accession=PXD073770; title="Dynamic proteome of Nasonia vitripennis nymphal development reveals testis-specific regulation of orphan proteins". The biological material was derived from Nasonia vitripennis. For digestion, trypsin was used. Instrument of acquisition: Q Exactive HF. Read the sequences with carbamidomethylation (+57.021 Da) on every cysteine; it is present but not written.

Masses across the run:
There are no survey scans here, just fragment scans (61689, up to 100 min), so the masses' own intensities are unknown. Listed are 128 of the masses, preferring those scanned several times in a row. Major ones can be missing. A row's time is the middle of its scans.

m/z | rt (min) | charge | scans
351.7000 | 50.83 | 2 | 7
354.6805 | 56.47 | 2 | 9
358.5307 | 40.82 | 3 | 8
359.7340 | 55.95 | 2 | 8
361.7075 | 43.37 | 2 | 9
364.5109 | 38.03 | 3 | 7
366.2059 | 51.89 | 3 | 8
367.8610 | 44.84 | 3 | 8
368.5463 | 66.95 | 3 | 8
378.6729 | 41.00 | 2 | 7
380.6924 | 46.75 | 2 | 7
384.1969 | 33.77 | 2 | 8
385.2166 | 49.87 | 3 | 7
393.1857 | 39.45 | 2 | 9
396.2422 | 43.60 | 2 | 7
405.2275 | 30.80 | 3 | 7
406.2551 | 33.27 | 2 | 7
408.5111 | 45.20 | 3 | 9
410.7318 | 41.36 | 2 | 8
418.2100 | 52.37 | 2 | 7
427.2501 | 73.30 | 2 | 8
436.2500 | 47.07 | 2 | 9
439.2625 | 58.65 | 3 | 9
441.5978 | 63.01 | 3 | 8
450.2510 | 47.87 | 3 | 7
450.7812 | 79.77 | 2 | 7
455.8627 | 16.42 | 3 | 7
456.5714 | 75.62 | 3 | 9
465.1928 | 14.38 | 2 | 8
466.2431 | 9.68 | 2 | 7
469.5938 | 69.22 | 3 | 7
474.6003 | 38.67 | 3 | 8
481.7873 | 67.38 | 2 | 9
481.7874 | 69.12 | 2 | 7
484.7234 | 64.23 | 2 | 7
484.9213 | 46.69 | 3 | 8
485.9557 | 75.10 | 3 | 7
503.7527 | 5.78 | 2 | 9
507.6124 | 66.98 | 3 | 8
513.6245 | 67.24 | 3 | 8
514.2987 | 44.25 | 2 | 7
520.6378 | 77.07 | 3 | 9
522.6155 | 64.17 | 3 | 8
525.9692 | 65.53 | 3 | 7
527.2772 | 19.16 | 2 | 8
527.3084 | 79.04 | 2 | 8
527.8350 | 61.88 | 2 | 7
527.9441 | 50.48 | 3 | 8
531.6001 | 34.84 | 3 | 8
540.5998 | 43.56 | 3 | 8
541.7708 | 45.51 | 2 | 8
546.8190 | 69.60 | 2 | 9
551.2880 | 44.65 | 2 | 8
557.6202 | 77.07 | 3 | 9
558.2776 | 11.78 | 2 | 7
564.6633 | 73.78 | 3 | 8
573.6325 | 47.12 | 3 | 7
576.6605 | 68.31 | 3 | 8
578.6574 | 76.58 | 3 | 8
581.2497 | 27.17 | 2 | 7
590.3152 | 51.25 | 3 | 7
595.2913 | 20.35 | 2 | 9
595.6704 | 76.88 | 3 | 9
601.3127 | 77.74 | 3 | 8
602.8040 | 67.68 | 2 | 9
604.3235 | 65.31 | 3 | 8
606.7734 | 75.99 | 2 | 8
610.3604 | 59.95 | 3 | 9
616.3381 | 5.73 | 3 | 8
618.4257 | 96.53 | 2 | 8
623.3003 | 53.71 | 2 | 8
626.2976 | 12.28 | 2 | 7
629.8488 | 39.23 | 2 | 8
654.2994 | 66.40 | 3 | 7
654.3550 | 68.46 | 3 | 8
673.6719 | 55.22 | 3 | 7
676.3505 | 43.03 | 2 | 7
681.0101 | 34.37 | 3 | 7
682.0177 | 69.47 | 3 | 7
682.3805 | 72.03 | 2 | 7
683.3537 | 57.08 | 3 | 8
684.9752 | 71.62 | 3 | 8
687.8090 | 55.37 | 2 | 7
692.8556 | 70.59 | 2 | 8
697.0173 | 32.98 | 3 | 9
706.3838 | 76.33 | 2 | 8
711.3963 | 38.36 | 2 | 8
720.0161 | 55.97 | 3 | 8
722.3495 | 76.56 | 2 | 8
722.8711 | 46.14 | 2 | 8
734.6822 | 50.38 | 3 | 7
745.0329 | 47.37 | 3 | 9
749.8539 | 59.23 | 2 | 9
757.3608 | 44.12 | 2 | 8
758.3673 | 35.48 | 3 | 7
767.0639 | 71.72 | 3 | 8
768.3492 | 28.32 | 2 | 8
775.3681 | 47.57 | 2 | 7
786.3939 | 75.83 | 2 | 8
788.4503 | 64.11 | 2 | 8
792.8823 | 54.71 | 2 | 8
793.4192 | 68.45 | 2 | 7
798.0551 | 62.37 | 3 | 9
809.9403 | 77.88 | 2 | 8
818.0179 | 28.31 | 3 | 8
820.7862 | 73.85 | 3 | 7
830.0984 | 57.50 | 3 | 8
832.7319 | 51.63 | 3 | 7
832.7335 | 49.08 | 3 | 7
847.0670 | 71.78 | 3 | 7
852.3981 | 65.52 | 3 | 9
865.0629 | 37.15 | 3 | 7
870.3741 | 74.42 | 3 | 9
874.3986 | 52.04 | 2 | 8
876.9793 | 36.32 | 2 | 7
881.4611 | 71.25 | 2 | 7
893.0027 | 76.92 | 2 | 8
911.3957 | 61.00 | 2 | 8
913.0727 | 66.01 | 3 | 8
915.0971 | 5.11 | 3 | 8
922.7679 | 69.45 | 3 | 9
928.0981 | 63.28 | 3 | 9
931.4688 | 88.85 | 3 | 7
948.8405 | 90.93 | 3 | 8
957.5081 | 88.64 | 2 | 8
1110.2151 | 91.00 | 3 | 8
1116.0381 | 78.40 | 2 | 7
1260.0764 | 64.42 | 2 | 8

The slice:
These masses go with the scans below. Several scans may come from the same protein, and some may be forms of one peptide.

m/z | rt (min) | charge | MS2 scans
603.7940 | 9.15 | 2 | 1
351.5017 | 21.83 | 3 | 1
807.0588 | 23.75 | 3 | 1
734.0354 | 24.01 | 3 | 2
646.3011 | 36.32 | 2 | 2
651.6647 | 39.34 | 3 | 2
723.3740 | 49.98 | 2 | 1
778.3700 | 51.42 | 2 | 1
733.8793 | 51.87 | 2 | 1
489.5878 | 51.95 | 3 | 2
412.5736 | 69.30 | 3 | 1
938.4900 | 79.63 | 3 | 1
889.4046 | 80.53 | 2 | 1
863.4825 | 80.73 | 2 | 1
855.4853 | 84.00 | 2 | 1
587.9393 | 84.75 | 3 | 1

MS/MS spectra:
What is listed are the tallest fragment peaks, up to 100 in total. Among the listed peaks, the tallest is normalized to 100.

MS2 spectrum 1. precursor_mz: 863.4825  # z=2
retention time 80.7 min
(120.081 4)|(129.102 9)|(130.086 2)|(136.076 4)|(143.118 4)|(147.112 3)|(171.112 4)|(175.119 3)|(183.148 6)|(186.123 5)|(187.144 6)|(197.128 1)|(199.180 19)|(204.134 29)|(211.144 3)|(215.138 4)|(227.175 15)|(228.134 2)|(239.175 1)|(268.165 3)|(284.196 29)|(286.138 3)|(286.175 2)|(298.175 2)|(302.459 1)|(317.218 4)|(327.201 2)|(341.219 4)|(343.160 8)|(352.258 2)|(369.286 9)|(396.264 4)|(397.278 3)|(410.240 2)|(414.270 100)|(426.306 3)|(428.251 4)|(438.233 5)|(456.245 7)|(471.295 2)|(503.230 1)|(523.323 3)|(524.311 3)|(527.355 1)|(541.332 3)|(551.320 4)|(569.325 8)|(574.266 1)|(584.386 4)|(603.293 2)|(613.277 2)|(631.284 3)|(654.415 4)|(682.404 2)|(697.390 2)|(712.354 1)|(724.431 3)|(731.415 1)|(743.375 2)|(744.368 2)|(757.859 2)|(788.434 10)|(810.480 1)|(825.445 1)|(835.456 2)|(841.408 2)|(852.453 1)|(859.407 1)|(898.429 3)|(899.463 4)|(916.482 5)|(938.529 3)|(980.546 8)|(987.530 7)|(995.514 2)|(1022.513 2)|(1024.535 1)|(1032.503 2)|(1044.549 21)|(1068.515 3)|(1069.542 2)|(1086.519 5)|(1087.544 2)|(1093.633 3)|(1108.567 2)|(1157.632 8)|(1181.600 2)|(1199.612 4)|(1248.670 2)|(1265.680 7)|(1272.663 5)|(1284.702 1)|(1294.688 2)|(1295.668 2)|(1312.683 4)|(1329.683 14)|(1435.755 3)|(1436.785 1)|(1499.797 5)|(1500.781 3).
Peaks accounted for:
ion	m/z
y1 +K	147.11
y2 +G	204.13
y3 +I	317.22
y4 +P	414.27
y5 +I	527.36
y7 +M(+15.99)G	731.42
y8 +G	788.43
y9 +Q	916.48
y10 +A	987.53
y11 +G	1044.55
y12 +L	1157.63
y13 +D	1272.66
y14 +G	1329.68
y16 +GL	1499.80
b2 +IL	227.18
b3 +G	284.20
b4 +L	397.28
b6 +GD	569.33
b7 +L	682.40
b9 +GA	810.48
b10 +Q	938.53
b13 +GM(+15.99)G	1199.61
b14 +I	1312.68
y1-H2O	129.10
y1-NH3	130.09
y2-H2O	186.12
y8-CH4SO	724.43
y9-NH3	899.46
y11-CH4SO	980.55
y12-CH4SO	1093.63
y14-CH4SO	1265.68
b6-H2O	551.32
b13-H2O	1181.60
b14-H2O	1294.69
b14-NH3	1295.67
a2	199.18
a4	369.29
a6	541.33
a7	654.42
a14	1284.70
internal-LG-CO	143.12
internal-LG	171.11
internal-IP-CO	183.15
internal-IP	211.14
internal-GLG	228.13
internal-GIP	268.17
internal-LGD	286.14
internal-LGLG	341.22
internal-GLGD	343.16
Proposed peptide: ILGLGDLGAQGM(+15.99)GIPIGK
Est. probability: 99%
Other contenders: none close
Source protein: Malic enzyme (A0A7M7LK23)

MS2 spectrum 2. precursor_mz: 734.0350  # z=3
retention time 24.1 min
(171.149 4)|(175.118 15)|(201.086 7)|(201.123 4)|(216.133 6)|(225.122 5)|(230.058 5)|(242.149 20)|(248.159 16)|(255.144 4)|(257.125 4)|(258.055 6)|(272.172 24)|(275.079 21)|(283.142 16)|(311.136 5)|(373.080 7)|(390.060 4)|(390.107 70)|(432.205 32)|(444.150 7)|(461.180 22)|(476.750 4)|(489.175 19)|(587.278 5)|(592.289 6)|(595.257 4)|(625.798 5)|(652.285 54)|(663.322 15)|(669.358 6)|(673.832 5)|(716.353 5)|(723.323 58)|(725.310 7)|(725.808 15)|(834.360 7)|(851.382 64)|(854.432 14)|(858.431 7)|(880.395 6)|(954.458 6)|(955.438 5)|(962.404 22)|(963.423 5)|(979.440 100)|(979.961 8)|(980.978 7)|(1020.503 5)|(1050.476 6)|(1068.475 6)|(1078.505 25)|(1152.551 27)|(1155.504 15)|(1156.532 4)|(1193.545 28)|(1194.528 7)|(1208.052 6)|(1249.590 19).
Peaks accounted for:
ion	m/z
y2 +TK	248.16
y5 +SQE	592.29
y6 +A	663.32
y8 +YQ	954.46
y10 +PT	1152.55
y11 +P	1249.59
y12^2 +P	673.83
y16^2	858.43
y18^2 +NE	979.96
b2 +IQ	242.15
b8	854.43
b2-NH3	225.12
Proposed peptide: IQNEKPSGPPPTYQASQETK
Est. probability: 90%
Other contenders: none close
Source protein: Nucleoporin Nup159/Nup146 N-terminal domain-containing protein (100122342, A0A7M7G792)
Probable second peptide in the scan: CNDVQQAGYCPR, 2+, precursor 734.31. Ions: y1 175.12, y2 272.17, b2 275.08, b3 390.11, b4 489.18, y5 652.29, y6 723.32, y7 851.38, y8 979.44, y9 1078.51

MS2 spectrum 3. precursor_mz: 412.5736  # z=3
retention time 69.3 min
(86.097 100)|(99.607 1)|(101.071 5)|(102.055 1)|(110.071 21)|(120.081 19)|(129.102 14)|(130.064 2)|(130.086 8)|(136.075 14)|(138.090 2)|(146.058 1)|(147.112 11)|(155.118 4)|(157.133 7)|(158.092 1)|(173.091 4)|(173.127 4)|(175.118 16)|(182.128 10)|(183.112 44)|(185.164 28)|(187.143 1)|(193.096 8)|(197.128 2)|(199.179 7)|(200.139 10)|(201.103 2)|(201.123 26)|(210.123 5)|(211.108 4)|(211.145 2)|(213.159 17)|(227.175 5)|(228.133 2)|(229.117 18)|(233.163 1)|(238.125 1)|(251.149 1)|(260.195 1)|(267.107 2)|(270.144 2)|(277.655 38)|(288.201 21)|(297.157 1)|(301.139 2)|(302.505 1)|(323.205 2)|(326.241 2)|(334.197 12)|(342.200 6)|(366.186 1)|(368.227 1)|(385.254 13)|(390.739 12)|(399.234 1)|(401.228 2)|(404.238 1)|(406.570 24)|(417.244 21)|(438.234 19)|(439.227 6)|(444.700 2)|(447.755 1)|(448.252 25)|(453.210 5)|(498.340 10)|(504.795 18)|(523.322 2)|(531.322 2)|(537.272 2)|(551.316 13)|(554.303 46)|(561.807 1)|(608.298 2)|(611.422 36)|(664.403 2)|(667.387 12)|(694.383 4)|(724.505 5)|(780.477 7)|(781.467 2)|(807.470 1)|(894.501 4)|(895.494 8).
Peaks accounted for:
ion	m/z
y1 +R	175.12
y2 +I	288.20
y3 +E	417.24
y4 +H	554.30
y4^2	277.66
y5 +L	667.39
y5^2	334.20
y6 +L	780.48
y6^2	390.74
y7 +D	895.49
y7^2	448.25
y8^2 +L	504.80
b2 +QV	228.13
y1-NH3	158.09
y3-H2O	399.23
y4-NH3	537.27
b2-H2O	210.12
b2-NH3	211.11
b3-H2O	323.21
b4-H2O	438.23
b5-H2O	551.32
b6-H2O	664.40
a1	101.07
a2	200.14
precursor-H2O^3	406.57
internal-LL-CO	199.18
internal-LD-CO	201.12
internal-LL	227.18
internal-LD	229.12
internal-LH	251.15
internal-HE	267.11
internal-LDL	342.20
immonium L/I	86.10
immonium E	102.06
immonium H	110.07
Proposed peptide: QVLDLLHEIR
Est. probability: 99%
Other contenders: none close
Source protein: Nucleoporin Nup159/Nup146 N-terminal domain-containing protein (100122342, A0A7M7G792)
Probable second peptide in the scan: VLLLPIR, 2+, precursor 412.29. Ions: b2 213.16, b3 326.24, y3 385.25, y4 498.34, y5 611.42, y6 724.51

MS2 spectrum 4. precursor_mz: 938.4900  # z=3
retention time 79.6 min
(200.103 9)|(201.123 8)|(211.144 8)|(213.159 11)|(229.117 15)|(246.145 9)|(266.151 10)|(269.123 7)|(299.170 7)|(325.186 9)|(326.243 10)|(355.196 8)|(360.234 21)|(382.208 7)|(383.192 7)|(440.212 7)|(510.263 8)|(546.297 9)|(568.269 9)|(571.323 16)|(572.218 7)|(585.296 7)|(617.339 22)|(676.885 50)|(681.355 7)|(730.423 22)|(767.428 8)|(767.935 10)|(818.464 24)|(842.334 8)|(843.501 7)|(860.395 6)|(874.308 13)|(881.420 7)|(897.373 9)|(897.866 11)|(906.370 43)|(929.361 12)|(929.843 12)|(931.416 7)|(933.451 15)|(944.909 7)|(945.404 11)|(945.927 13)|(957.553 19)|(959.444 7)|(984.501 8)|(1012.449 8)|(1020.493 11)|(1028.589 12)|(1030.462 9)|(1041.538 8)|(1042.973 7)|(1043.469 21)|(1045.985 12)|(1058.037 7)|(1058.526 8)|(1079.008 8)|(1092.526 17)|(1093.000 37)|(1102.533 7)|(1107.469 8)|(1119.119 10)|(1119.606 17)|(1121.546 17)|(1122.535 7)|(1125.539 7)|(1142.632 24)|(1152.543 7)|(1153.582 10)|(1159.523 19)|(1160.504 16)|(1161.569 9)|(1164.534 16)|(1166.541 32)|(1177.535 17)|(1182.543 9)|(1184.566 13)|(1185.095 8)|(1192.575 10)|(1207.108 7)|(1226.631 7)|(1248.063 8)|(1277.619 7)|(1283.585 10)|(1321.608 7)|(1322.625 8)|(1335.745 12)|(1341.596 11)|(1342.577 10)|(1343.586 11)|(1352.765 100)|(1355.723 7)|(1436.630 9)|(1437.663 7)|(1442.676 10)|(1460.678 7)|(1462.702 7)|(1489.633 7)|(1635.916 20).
Peaks accounted for:
ion	m/z
y3 +GKR	360.23
y5 +AD	546.30
y6 +A	617.34
y7 +I	730.42
y8 +L	843.50
y9 +N	957.55
y10 +A	1028.59
y11 +N	1142.63
y13 +PI	1352.77
y13^2	676.89
y16 +PSV	1635.92
y16^2	818.46
y20^2	1058.04
y23^2 +GQI	1207.11
b2 +QA	200.10
b6	585.30
b10	1030.46
b11 +F	1177.54
b14 +PSV	1460.68
y13-NH3	1335.75
b3-H2O	269.12
b4-H2O	382.21
b4-NH3	383.19
b5-NH3	440.21
b6-NH3	568.27
b7-NH3	681.36
b10-H2O	1012.45
b11-H2O	1159.52
b11-NH3	1160.50
b13-H2O	1343.59
b14-H2O	1442.68
internal-SI	201.12
internal-PI	211.14
internal-IGQ	299.17
internal-PIN	325.19
internal-PINAN	510.26
Proposed peptide: QASIGQICDGFPSVPINANLIAADGKR via the M+1 peak
Est. probability: 99%
Other contenders: none close
Source protein: Nucleoporin Nup159/Nup146 N-terminal domain-containing protein (100122342, A0A7M7G792)

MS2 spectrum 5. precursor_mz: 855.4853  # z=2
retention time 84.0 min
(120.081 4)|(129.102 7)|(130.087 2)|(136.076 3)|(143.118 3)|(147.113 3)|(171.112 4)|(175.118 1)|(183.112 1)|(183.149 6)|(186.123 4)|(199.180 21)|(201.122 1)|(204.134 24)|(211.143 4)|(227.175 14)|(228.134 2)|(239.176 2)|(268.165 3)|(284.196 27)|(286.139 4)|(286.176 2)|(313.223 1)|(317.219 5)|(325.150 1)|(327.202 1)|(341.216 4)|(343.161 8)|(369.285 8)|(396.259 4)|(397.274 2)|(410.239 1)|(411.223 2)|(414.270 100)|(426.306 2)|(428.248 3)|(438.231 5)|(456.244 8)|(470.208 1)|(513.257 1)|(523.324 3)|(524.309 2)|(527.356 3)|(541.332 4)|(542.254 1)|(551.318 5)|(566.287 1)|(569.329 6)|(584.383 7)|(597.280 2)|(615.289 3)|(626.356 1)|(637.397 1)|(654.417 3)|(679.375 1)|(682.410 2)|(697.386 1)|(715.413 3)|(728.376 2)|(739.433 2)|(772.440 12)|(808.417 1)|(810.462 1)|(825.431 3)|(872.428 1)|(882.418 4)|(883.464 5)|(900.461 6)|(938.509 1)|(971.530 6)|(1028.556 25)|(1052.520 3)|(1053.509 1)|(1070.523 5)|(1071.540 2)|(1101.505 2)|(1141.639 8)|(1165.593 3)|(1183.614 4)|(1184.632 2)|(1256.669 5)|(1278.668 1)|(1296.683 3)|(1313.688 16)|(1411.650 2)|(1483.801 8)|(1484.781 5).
Relative to scan 1, this peptide measures about 15.99 Da lighter. Shared peaks include that scan's b6, b7, b9, y1, y2, y3, y4 and y5. Moved by the same mass: scan 1's b13 to 1183.61, b14 to 1296.68, y7 to 715.41, y8 to 772.44, y10 to 971.53.
Peaks accounted for:
ion	m/z
y1 +K	147.11
y2 +G	204.13
y3 +I	317.22
y4 +P	414.27
y5 +I	527.36
y6 +G	584.38
y7 +M	715.41
y8 +G	772.44
y10 +AQ	971.53
y11 +G	1028.56
y12 +L	1141.64
y13 +D	1256.67
y14 +G	1313.69
y16 +GL	1483.80
b2 +IL	227.18
b3 +G	284.20
b4 +L	397.27
b6 +GD	569.33
b7 +L	682.41
b8 +G	739.43
b9 +A	810.46
b13	1183.61
b14 +I	1296.68
y1-H2O	129.10
y1-NH3	130.09
y2-H2O	186.12
y4-H2O	396.26
y9-NH3	883.46
b6-H2O	551.32
b13-H2O	1165.59
b14-H2O	1278.67
a2	199.18
a4	369.29
a6	541.33
a7	654.42
internal-LG-CO	143.12
internal-LG	171.11
internal-IP-CO	183.15
internal-IP	211.14
internal-GLG	228.13
internal-GIP	268.17
internal-LGD	286.14
internal-LGLG	341.22
internal-GLGD	343.16
Proposed peptide: ILGLGDLGAQGMGIPIGK
Est. probability: 99%
Other contenders: none close
Source protein: Malic enzyme (A0A7M7LK23)

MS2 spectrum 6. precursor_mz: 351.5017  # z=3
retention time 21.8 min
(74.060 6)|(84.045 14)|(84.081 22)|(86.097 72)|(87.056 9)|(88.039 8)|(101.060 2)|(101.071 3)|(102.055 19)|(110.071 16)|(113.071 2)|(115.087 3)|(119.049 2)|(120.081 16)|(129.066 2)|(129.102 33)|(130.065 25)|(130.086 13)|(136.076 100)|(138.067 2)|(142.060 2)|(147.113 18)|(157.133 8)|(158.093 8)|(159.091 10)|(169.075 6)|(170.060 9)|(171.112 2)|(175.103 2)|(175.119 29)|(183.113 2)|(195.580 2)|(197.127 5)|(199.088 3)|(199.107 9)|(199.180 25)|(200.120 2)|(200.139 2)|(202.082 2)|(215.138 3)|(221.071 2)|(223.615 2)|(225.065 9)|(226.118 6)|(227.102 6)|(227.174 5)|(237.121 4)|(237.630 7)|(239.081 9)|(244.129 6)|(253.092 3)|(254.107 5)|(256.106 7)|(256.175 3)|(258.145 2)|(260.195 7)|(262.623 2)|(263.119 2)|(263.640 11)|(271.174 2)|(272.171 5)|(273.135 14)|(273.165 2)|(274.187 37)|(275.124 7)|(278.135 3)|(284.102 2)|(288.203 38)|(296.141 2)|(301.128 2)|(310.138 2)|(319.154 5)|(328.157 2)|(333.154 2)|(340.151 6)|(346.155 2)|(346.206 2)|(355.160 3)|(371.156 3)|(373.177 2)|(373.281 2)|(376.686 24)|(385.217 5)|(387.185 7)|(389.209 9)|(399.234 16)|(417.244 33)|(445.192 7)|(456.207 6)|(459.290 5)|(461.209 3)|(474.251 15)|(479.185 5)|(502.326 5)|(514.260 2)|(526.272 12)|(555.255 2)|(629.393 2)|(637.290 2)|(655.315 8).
Peaks accounted for:
ion	m/z
y1 +R	175.12
y2 +V	274.19
y3 +D	389.21
y4 +H	526.27
y4^2	263.64
y5 +E	655.32
y5^2	328.16
y6^2 +P	376.69
b2 +NW	301.13
y1-NH3	158.09
y2-H2O	256.18
y5-H2O^2	319.15
y7-NH3^2	461.21
b2-NH3	284.10
a1	87.06
a2	273.14
internal-PEHD	479.19
immonium E-H2O	84.05
immonium D	88.04
immonium E	102.06
immonium H	110.07
immonium W	159.09
Proposed peptide: NWPEHDVR
Est. probability: 99%
Other contenders: none close
Source protein: Malic enzyme (A0A7M7LK23)

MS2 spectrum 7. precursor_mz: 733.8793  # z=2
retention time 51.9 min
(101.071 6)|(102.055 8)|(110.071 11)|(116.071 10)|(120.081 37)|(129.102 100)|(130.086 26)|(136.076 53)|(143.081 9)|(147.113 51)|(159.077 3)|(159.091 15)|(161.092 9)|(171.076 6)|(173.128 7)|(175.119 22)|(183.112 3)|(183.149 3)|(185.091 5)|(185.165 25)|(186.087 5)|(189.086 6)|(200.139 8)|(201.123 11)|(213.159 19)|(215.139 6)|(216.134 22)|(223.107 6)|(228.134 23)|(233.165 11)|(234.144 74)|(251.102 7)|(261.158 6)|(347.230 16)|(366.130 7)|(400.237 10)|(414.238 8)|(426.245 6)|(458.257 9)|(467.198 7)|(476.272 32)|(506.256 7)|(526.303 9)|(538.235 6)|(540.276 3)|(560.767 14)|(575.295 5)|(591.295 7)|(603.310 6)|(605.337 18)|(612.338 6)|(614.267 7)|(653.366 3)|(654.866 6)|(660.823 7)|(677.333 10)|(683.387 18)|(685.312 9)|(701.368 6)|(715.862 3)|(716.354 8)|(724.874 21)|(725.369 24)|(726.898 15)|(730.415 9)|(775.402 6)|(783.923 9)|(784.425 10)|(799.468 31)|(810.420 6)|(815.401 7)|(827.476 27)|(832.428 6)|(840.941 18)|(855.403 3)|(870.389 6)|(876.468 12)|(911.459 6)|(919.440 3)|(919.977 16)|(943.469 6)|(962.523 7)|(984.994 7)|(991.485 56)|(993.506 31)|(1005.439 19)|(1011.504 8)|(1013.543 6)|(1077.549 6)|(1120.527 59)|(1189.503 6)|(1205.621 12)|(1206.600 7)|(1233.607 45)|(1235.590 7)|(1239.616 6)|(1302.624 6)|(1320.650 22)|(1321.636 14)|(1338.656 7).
Peaks accounted for:
ion	m/z
y1 +K	147.11
y2 +S	234.14
y3 +L	347.23
y4 +E	476.27
y5 +D	591.30
y7 +YT	855.40
y8 +R	1011.50
y8^2	506.26
y10 +LD	1239.62
y11^2 +N	677.33
b2 +LN	228.13
b5 +LDR	612.34
b6 +Y	775.40
b7 +T	876.47
b8 +D	991.49
b9 +E	1120.53
b9^2	560.77
b10 +L	1233.61
b11 +S	1320.65
b11^2	660.82
y1-H2O	129.10
y1-NH3	130.09
y2-H2O	216.13
y4-H2O	458.26
y8-H2O	993.51
b11-H2O	1302.62
a2	200.14
a10	1205.62
precursor-H2O^2	724.87
precursor-NH3^2	725.37
internal-LS-CO	173.13
internal-LS-H2O	183.11
internal-LS	201.12
immonium E	102.06
immonium Y	136.08
Proposed peptide: LNLDRYTDELSK
Est. probability: 99%
Other contenders: none close
Source protein: Malic enzyme (A0A7M7LK23)
Probable second peptide in the scan: NSHQFAGQSYDYPSVQQLK, 3+, precursor 733.02. Ions: b4 467.20, b5 614.27, y7 799.47, b8 870.39, y8 962.52, y9 1077.55

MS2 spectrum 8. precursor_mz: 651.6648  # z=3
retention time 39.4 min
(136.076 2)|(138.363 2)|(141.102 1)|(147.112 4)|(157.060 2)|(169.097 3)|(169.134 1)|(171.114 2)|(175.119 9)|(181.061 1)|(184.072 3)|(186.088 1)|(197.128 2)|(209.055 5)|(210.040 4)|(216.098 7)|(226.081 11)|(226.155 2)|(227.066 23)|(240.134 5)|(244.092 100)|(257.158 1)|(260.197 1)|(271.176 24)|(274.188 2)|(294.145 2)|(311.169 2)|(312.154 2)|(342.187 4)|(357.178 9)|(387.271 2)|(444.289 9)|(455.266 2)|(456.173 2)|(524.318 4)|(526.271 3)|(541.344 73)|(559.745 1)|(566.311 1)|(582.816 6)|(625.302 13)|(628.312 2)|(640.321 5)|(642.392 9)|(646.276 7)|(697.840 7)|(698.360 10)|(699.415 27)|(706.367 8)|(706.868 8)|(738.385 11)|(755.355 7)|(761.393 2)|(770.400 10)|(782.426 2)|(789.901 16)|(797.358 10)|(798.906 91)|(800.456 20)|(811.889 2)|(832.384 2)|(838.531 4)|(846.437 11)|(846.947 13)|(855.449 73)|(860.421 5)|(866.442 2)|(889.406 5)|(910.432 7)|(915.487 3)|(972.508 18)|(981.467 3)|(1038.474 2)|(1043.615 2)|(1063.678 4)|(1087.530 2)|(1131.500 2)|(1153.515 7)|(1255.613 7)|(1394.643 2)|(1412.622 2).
Peaks accounted for:
ion	m/z
y1 +R	175.12
y2 +V	274.19
y3 +L	387.27
y4 +G	444.29
y5 +P	541.34
y5^2	271.18
y6 +T	642.39
y7 +G	699.42
y8 +T	800.46
y9 +D	915.49
y10 +G	972.51
y11 +D	1087.53
y13 +PA	1255.61
y13^2	628.31
y14^2 +R	706.37
y15^2 +Q	770.40
y16^2 +G	798.91
y17^2 +L	855.45
b2 +DQ	244.09
b3 +L	357.18
b6 +GQR	698.36
b8 +PA	866.44
b9 +D	981.47
b11 +GD	1153.52
b14 +TGT	1412.62
b15^2 +P	755.36
y2-NH3	257.16
y5-NH3	524.32
y15-H2O^2	761.39
y16-H2O^2	789.90
y17-H2O^2	846.44
y17-NH3^2	846.95
b2-H2O	226.08
b2-NH3	227.07
b14-H2O	1394.64
a2	216.10
internal-PA-CO	141.10
internal-PA	169.10
internal-LG	171.11
internal-GQ	186.09
internal-GQR	342.19
internal-PADGD	456.17
y14^2 M+1	706.87
Proposed peptide: DQLGQRPADGDTGTPGLVR
Est. probability: 99%
Other contenders: none close
Source protein: Malic enzyme (A0A7M7LK23)

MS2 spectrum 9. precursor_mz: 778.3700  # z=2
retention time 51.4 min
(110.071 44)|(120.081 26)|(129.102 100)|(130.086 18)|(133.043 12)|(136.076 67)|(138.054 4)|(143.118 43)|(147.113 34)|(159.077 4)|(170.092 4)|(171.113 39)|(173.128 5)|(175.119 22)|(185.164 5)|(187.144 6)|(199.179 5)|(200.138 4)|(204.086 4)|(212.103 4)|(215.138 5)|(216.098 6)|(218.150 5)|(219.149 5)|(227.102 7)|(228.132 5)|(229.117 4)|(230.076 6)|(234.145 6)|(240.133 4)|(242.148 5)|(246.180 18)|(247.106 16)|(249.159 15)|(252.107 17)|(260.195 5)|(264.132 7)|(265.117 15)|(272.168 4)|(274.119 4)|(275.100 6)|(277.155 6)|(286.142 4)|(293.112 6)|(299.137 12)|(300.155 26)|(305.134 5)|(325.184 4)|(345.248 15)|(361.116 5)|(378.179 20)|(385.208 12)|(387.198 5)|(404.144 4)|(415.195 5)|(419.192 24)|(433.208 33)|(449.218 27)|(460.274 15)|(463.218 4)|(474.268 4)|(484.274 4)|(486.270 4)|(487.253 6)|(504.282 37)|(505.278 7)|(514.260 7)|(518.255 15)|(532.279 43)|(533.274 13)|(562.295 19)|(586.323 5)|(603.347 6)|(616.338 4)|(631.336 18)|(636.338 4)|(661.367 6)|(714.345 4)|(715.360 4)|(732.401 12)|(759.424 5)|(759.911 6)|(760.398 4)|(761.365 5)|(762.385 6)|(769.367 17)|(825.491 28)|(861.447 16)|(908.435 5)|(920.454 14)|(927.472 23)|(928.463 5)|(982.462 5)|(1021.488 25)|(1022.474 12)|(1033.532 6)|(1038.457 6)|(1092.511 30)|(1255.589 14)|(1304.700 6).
Peaks accounted for:
ion	m/z
y1 +K	147.11
y2 +A	218.15
y3 +C	378.18
y4 +A	449.22
y5 +I	562.30
y6 +V	661.37
y7 +A	732.40
y8 +E	861.45
y9 +C	1021.49
y10 +A	1092.51
y11 +Y	1255.59
b2 +AV	171.11
b3 +E	300.16
b4 +Y	463.22
y1-H2O	129.10
y1-NH3	130.09
y2-H2O	200.14
a2	143.12
internal-ACE	361.12
immonium C(cam)	133.04
immonium Y	136.08
Proposed peptide: AVEYACEAVIACAK via the M+1 peak
Est. probability: 99%
Other contenders: none close
Source protein: DhaK domain-containing protein (100123073, A0A7M7H8B0)

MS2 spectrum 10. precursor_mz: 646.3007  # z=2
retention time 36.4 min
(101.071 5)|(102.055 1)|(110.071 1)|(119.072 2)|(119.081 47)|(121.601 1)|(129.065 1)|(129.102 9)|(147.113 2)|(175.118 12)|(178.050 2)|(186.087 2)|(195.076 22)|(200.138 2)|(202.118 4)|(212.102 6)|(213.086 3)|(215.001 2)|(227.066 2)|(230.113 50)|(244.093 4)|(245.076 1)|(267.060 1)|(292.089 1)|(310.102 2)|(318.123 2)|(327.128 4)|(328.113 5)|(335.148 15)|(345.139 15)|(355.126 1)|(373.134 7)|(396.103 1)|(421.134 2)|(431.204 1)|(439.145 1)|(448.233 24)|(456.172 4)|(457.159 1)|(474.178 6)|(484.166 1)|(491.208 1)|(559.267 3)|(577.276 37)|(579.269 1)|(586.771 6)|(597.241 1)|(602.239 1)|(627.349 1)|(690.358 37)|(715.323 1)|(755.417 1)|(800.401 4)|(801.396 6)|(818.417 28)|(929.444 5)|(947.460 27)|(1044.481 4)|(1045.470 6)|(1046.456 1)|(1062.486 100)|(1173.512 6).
Peaks accounted for:
ion	m/z
y1 +R	175.12
y2 +C	335.15
y3 +L	448.23
y4 +E	577.28
y5 +L	690.36
y6 +Q	818.42
y7 +E	947.46
y8 +D	1062.49
b2 +TQ	230.11
b3 +D	345.14
b4 +E	474.18
b5 +Q	602.24
b6 +L	715.32
y2-NH3	318.12
y3-NH3	431.20
y4-H2O	559.27
y6-H2O	800.40
y6-NH3	801.40
y7-H2O	929.44
y8-H2O	1044.48
y9-NH3	1173.51
y9-H2O^2	586.77
b2-H2O	212.10
b2-NH3	213.09
b3-H2O	327.13
b3-NH3	328.11
b4-H2O	456.17
b4-NH3	457.16
a2	202.12
internal-DE-H2O	227.07
internal-QD	244.09
internal-DE	245.08
internal-QDE-H2O	355.13
internal-QDE	373.13
immonium Q	101.07
immonium E	102.06
Proposed peptide: TQDEQLELCR
Est. probability: 99%
Other contenders: none close
Source protein: Malic enzyme (A0A7M7LK23)

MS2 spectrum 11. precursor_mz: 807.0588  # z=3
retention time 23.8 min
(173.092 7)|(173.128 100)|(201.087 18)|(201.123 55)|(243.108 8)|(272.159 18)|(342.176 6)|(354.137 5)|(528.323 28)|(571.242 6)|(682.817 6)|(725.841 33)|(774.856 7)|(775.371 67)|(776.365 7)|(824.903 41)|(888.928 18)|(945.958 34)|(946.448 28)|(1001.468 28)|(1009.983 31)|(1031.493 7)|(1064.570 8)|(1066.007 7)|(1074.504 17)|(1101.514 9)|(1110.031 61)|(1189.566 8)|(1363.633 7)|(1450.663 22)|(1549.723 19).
Peaks accounted for:
ion	m/z
y4	528.32
y8	1031.49
y10 +GT	1189.57
y12 +SS	1363.63
y13 +S	1450.66
y13^2	725.84
y14 +V	1549.72
y14^2	775.37
y15^2 +V	824.90
y16^2 +Q	888.93
y17^2 +N	945.96
y18^2 +Q	1009.98
y19^2 +E	1074.50
y20^2 +A	1110.03
b2 +SI	201.12
b3 +A	272.16
y18-NH3^2	1001.47
y20-NH3^2	1101.51
a2	173.13
internal-AE-CO	173.09
internal-AE	201.09
internal-QN	243.11
internal-NQV	342.18
Proposed peptide: SIAEQNQVVSSSGTNCQTPQRK
Est. probability: 99%
Other contenders: none close
Source protein: Malic enzyme (A0A7M7LK23)

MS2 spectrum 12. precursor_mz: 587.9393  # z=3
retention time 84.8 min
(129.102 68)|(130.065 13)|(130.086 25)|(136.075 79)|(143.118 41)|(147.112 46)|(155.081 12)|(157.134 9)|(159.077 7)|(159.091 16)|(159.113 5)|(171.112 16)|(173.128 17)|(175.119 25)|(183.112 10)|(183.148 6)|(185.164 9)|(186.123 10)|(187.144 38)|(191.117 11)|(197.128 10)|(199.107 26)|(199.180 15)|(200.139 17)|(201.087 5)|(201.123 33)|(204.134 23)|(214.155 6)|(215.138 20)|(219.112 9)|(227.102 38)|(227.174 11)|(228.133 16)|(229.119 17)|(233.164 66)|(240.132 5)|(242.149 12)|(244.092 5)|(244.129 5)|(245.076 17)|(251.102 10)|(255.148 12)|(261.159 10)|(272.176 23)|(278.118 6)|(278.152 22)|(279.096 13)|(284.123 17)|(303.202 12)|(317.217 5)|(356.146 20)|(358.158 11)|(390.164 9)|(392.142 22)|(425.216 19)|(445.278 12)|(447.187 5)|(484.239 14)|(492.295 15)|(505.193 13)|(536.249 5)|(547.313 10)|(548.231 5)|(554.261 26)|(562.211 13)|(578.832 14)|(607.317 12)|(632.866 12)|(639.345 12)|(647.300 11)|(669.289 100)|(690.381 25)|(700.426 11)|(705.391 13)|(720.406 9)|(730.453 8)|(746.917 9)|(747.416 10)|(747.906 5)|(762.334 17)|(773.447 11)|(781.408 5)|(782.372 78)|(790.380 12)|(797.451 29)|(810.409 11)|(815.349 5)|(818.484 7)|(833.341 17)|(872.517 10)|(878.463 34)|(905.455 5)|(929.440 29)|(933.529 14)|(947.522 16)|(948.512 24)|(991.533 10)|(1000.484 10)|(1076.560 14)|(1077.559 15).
Peaks accounted for:
ion	m/z
y1 +K	147.11
y2 +M	278.15
y3 +F	425.22
y4 +E	554.26
y5 +D	669.29
y6 +I	782.37
y7 +F	929.44
y8 +A	1000.48
b2 +VT	201.12
b5 +GPE	484.24
b6 +Y	647.30
b7 +D	762.33
y1-H2O	129.10
y1-NH3	130.09
y4-H2O	536.25
b2-H2O	183.11
b3-H2O	240.13
b8-H2O	815.35
a2	173.13
internal-GPE	284.12
internal-IDE	358.16
internal-PEY	390.16
internal-DEF	392.14
internal-GPEY	447.19
internal-PEYD	505.19
immonium Y	136.08
Proposed peptide: VTGPEYDAFIDEFMK
Est. probability: 99%
Other contenders: none close
Source protein: Malic enzyme (A0A7M7LK23)

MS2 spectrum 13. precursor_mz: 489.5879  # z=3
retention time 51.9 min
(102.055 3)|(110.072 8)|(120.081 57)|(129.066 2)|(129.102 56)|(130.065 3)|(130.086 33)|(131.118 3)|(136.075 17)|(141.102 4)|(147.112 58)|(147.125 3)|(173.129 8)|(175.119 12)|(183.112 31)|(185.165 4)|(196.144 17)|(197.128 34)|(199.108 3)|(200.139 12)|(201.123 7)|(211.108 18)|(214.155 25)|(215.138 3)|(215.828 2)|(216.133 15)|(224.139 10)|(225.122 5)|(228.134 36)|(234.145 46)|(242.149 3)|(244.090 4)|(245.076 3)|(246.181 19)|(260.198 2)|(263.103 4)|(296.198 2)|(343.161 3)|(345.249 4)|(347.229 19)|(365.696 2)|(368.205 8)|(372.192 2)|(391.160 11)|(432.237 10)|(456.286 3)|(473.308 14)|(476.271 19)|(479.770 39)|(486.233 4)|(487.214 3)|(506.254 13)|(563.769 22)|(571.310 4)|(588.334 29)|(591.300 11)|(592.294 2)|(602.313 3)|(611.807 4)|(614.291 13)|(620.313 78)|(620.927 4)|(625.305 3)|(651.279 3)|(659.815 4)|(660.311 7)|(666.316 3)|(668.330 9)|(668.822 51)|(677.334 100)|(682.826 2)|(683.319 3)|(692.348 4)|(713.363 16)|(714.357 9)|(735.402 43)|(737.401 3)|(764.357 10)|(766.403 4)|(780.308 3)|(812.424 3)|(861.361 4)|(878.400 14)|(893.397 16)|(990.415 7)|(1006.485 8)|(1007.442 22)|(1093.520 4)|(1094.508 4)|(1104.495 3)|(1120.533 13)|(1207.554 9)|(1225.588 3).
The same neutral mass as scan 7, at another charge and at about the same time. Recurring here: that scan's b9, y1, y2, y3, y4, y5, y8^2 and y11^2.
Peaks accounted for:
ion	m/z
y1 +K	147.11
y2 +S	234.15
y3 +L	347.23
y4 +E	476.27
y5 +D	591.30
y6 +T	692.35
y8^2 +RY	506.25
y9^2 +D	563.77
y10^2 +L	620.31
y11^2 +N	677.33
b2 +LN	228.13
b9	1120.53
y1-H2O	129.10
y1-NH3	130.09
y2-H2O	216.13
y10-NH3^2	611.81
y11-H2O^2	668.33
y11-NH3^2	668.82
b2-NH3	211.11
a2	200.14
internal-LS-CO	173.13
internal-LS-H2O	183.11
internal-LS	201.12
internal-DE	245.08
internal-NLD	343.16
immonium E	102.06
immonium Y	136.08
Proposed peptide: LNLDRYTDELSK
Est. probability: 99%
Other contenders: none close
Source protein: Malic enzyme (A0A7M7LK23)

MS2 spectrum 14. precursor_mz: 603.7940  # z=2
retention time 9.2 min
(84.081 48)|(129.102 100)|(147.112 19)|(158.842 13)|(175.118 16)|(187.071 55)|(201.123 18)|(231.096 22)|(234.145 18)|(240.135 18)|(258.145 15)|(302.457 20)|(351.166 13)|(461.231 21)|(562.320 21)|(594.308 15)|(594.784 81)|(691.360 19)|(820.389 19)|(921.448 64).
Peaks accounted for:
ion	m/z
y1 +K	147.11
y2 +S	234.15
y5 +EAK	562.32
y6 +E	691.36
y8 +TE	921.45
y8^2	461.23
b2 +EG	187.07
y1-H2O	129.10
a3	258.15
precursor-H2O^2	594.78
internal-VT	201.12
internal-TE	231.10
immonium K-NH3	84.08
Proposed peptide: EGVTEEEAKSK
Est. probability: 99%
Other contenders: none close
Source protein: Malic enzyme (A0A7M7LK23)

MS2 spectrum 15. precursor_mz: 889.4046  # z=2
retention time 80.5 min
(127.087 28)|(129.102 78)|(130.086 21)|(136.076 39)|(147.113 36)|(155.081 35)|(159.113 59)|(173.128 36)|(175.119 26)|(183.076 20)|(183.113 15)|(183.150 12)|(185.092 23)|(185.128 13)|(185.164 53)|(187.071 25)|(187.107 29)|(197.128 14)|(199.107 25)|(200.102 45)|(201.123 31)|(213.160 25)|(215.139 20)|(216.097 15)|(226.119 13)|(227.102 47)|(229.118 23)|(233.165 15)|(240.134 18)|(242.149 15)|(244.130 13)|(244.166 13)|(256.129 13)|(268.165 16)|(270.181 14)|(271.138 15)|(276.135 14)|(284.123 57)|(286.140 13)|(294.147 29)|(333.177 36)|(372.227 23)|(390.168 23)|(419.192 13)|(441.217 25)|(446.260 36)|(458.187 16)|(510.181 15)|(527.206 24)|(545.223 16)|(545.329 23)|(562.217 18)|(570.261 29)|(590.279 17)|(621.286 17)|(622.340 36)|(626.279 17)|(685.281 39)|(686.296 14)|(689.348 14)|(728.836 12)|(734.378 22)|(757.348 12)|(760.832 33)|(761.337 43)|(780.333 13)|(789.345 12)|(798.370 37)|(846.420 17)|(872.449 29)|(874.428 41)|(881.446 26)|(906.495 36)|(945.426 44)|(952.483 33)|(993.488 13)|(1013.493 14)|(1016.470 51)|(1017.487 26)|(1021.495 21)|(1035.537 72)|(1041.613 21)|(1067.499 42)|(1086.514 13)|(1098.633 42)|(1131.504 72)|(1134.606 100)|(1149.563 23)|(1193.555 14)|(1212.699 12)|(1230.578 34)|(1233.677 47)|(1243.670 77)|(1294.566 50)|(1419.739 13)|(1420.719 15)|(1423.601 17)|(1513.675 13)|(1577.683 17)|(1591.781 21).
Compared with scan 12, this peptide measures about 16.00 Da heavier. Recurring here: that scan's b2 and y1. Moved by the same mass: scan 12's y2 to 294.15, y3 to 441.22, y4 to 570.26, y5 to 685.28, y6 to 798.37.
Peaks accounted for:
ion	m/z
y1 +K	147.11
y2 +M(+15.99)	294.15
y3 +F	441.22
y4 +E	570.26
y5 +D	685.28
y6 +I	798.37
y8 +AF	1016.47
y9 +D	1131.50
y10 +Y	1294.57
y11 +E	1423.60
y12^2 +P	760.83
y13 +G	1577.68
y13^2	789.35
b2 +VT	201.12
y1-H2O	129.10
y1-NH3	130.09
y5-CH4SO	621.29
y7-CH4SO	881.45
y8-CH4SO	952.48
y9-CH4SO	1067.50
y12-CH4SO^2	728.84
y13-CH4SO	1513.68
y13-CH4SO^2	757.35
y13-H2O^2	780.33
b2-H2O	183.11
b3-H2O	240.13
a2	173.13
internal-TGP	256.13
internal-GPE	284.12
internal-PEY	390.17
immonium Y	136.08
y12^2 M+1	761.34
Proposed peptide: VTGPEYDAFIDEFM(+15.99)K
Est. probability: 99%
Other contenders: none close
Source protein: Malic enzyme (A0A7M7LK23)
Probable second peptide in the scan: SVGDGEVVEFDVVIGEK, 2+, precursor 889.45. Ions: b2 187.11, b3 244.13, y3 333.18, y4 446.26, b6 545.22, y5 545.33, y8 906.50, y9 1035.54, y10 1134.61, y11 1233.68, y13 1419.74, y15 1591.78

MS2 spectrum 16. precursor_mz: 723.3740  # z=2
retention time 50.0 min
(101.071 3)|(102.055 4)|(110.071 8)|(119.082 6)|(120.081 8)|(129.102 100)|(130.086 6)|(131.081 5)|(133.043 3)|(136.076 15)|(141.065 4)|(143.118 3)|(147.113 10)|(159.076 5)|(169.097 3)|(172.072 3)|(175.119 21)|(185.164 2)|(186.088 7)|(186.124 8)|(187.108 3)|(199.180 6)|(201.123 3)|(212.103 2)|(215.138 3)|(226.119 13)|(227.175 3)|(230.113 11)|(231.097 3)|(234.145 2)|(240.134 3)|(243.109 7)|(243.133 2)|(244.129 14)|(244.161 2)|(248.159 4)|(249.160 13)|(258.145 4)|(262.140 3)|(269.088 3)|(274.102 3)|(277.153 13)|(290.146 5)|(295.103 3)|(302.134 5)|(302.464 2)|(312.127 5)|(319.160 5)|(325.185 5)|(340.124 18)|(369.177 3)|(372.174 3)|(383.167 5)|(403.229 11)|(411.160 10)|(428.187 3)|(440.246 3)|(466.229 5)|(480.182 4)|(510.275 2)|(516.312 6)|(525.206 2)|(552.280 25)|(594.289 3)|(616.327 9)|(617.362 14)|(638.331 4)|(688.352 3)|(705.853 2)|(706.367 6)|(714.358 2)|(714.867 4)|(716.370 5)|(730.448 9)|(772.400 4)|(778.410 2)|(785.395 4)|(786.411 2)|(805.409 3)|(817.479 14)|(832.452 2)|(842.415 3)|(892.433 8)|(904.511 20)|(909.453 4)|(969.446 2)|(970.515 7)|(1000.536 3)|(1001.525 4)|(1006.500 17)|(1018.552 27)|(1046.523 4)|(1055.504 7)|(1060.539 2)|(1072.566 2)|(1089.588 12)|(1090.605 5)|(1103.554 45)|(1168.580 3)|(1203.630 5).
Peaks accounted for:
ion	m/z
y1 +R	175.12
y2 +D	290.15
y3 +L	403.23
y4 +I	516.31
y5 +T	617.36
y6 +L	730.45
y7 +S	817.48
y8 +S	904.51
y9 +N	1018.55
y10 +A	1089.59
y11 +N	1203.63
b3 +GGA	186.09
b4 +G	243.11
b6 +NA	428.19
y9-H2O	1000.54
y9-NH3	1001.53
y10-NH3	1072.57
b5-NH3	340.12
b6-NH3	411.16
b7-NH3	525.21
precursor-H2O^2	714.36
precursor-NH3^2	714.87
Proposed peptide: GGAGNANSSLTILDR
Est. probability: 99%
Other contenders: none close
Source protein: Nucleoporin Nup159/Nup146 N-terminal domain-containing protein (100122342, A0A7M7G792)

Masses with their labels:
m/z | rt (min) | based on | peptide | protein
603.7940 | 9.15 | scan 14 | EGVTEEEAKSK | Malic enzyme (A0A7M7LK23)
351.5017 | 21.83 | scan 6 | NWPEHDVR | Malic enzyme (A0A7M7LK23)
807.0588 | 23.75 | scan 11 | SIAEQNQVVSSSGTNCQTPQRK | Malic enzyme (A0A7M7LK23)
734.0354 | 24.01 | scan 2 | IQNEKPSGPPPTYQASQETK | Nucleoporin Nup159/Nup146 N-terminal domain-containing protein (A0A7M7G792)
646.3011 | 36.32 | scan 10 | TQDEQLELCR | Malic enzyme (A0A7M7LK23)
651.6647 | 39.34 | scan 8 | DQLGQRPADGDTGTPGLVR | Malic enzyme (A0A7M7LK23)
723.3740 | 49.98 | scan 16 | GGAGNANSSLTILDR | Nucleoporin Nup159/Nup146 N-terminal domain-containing protein (A0A7M7G792)
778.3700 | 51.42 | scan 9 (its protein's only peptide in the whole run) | AVEYACEAVIACAK via the M+1 peak | DhaK domain-containing protein (A0A7M7H8B0) (rests on one peptide)
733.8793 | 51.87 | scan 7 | LNLDRYTDELSK | Malic enzyme (A0A7M7LK23)
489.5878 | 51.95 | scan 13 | LNLDRYTDELSK | Malic enzyme (A0A7M7LK23)
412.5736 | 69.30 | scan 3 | QVLDLLHEIR | Nucleoporin Nup159/Nup146 N-terminal domain-containing protein (A0A7M7G792)
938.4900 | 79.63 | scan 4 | QASIGQICDGFPSVPINANLIAADGKR via the M+1 peak | Nucleoporin Nup159/Nup146 N-terminal domain-containing protein (A0A7M7G792)
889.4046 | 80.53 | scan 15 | VTGPEYDAFIDEFM(+15.99)K | Malic enzyme (A0A7M7LK23)
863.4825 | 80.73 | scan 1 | ILGLGDLGAQGM(+15.99)GIPIGK | Malic enzyme (A0A7M7LK23)
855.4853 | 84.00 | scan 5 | ILGLGDLGAQGMGIPIGK | Malic enzyme (A0A7M7LK23)
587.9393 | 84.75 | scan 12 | VTGPEYDAFIDEFMK | Malic enzyme (A0A7M7LK23)

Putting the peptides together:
- Scans 1, 5, 6, 7, 8, 10, 11, 12, 13, 14 and 15: 8 peptides of Malic enzyme (A0A7M7LK23). These scans cover residues 58-79, 86-104, 140-161, 229-236, 246-263, 306-320 and 410-420 of its 653 residues.
- Scans 2, 3, 4 and 16: 4 peptides of Nucleoporin Nup159/Nup146 N-terminal domain-containing protein (100122342, A0A7M7G792). These scans cover residues 21-47, 113-122, 573-592 and 779-793 of its 1767 residues.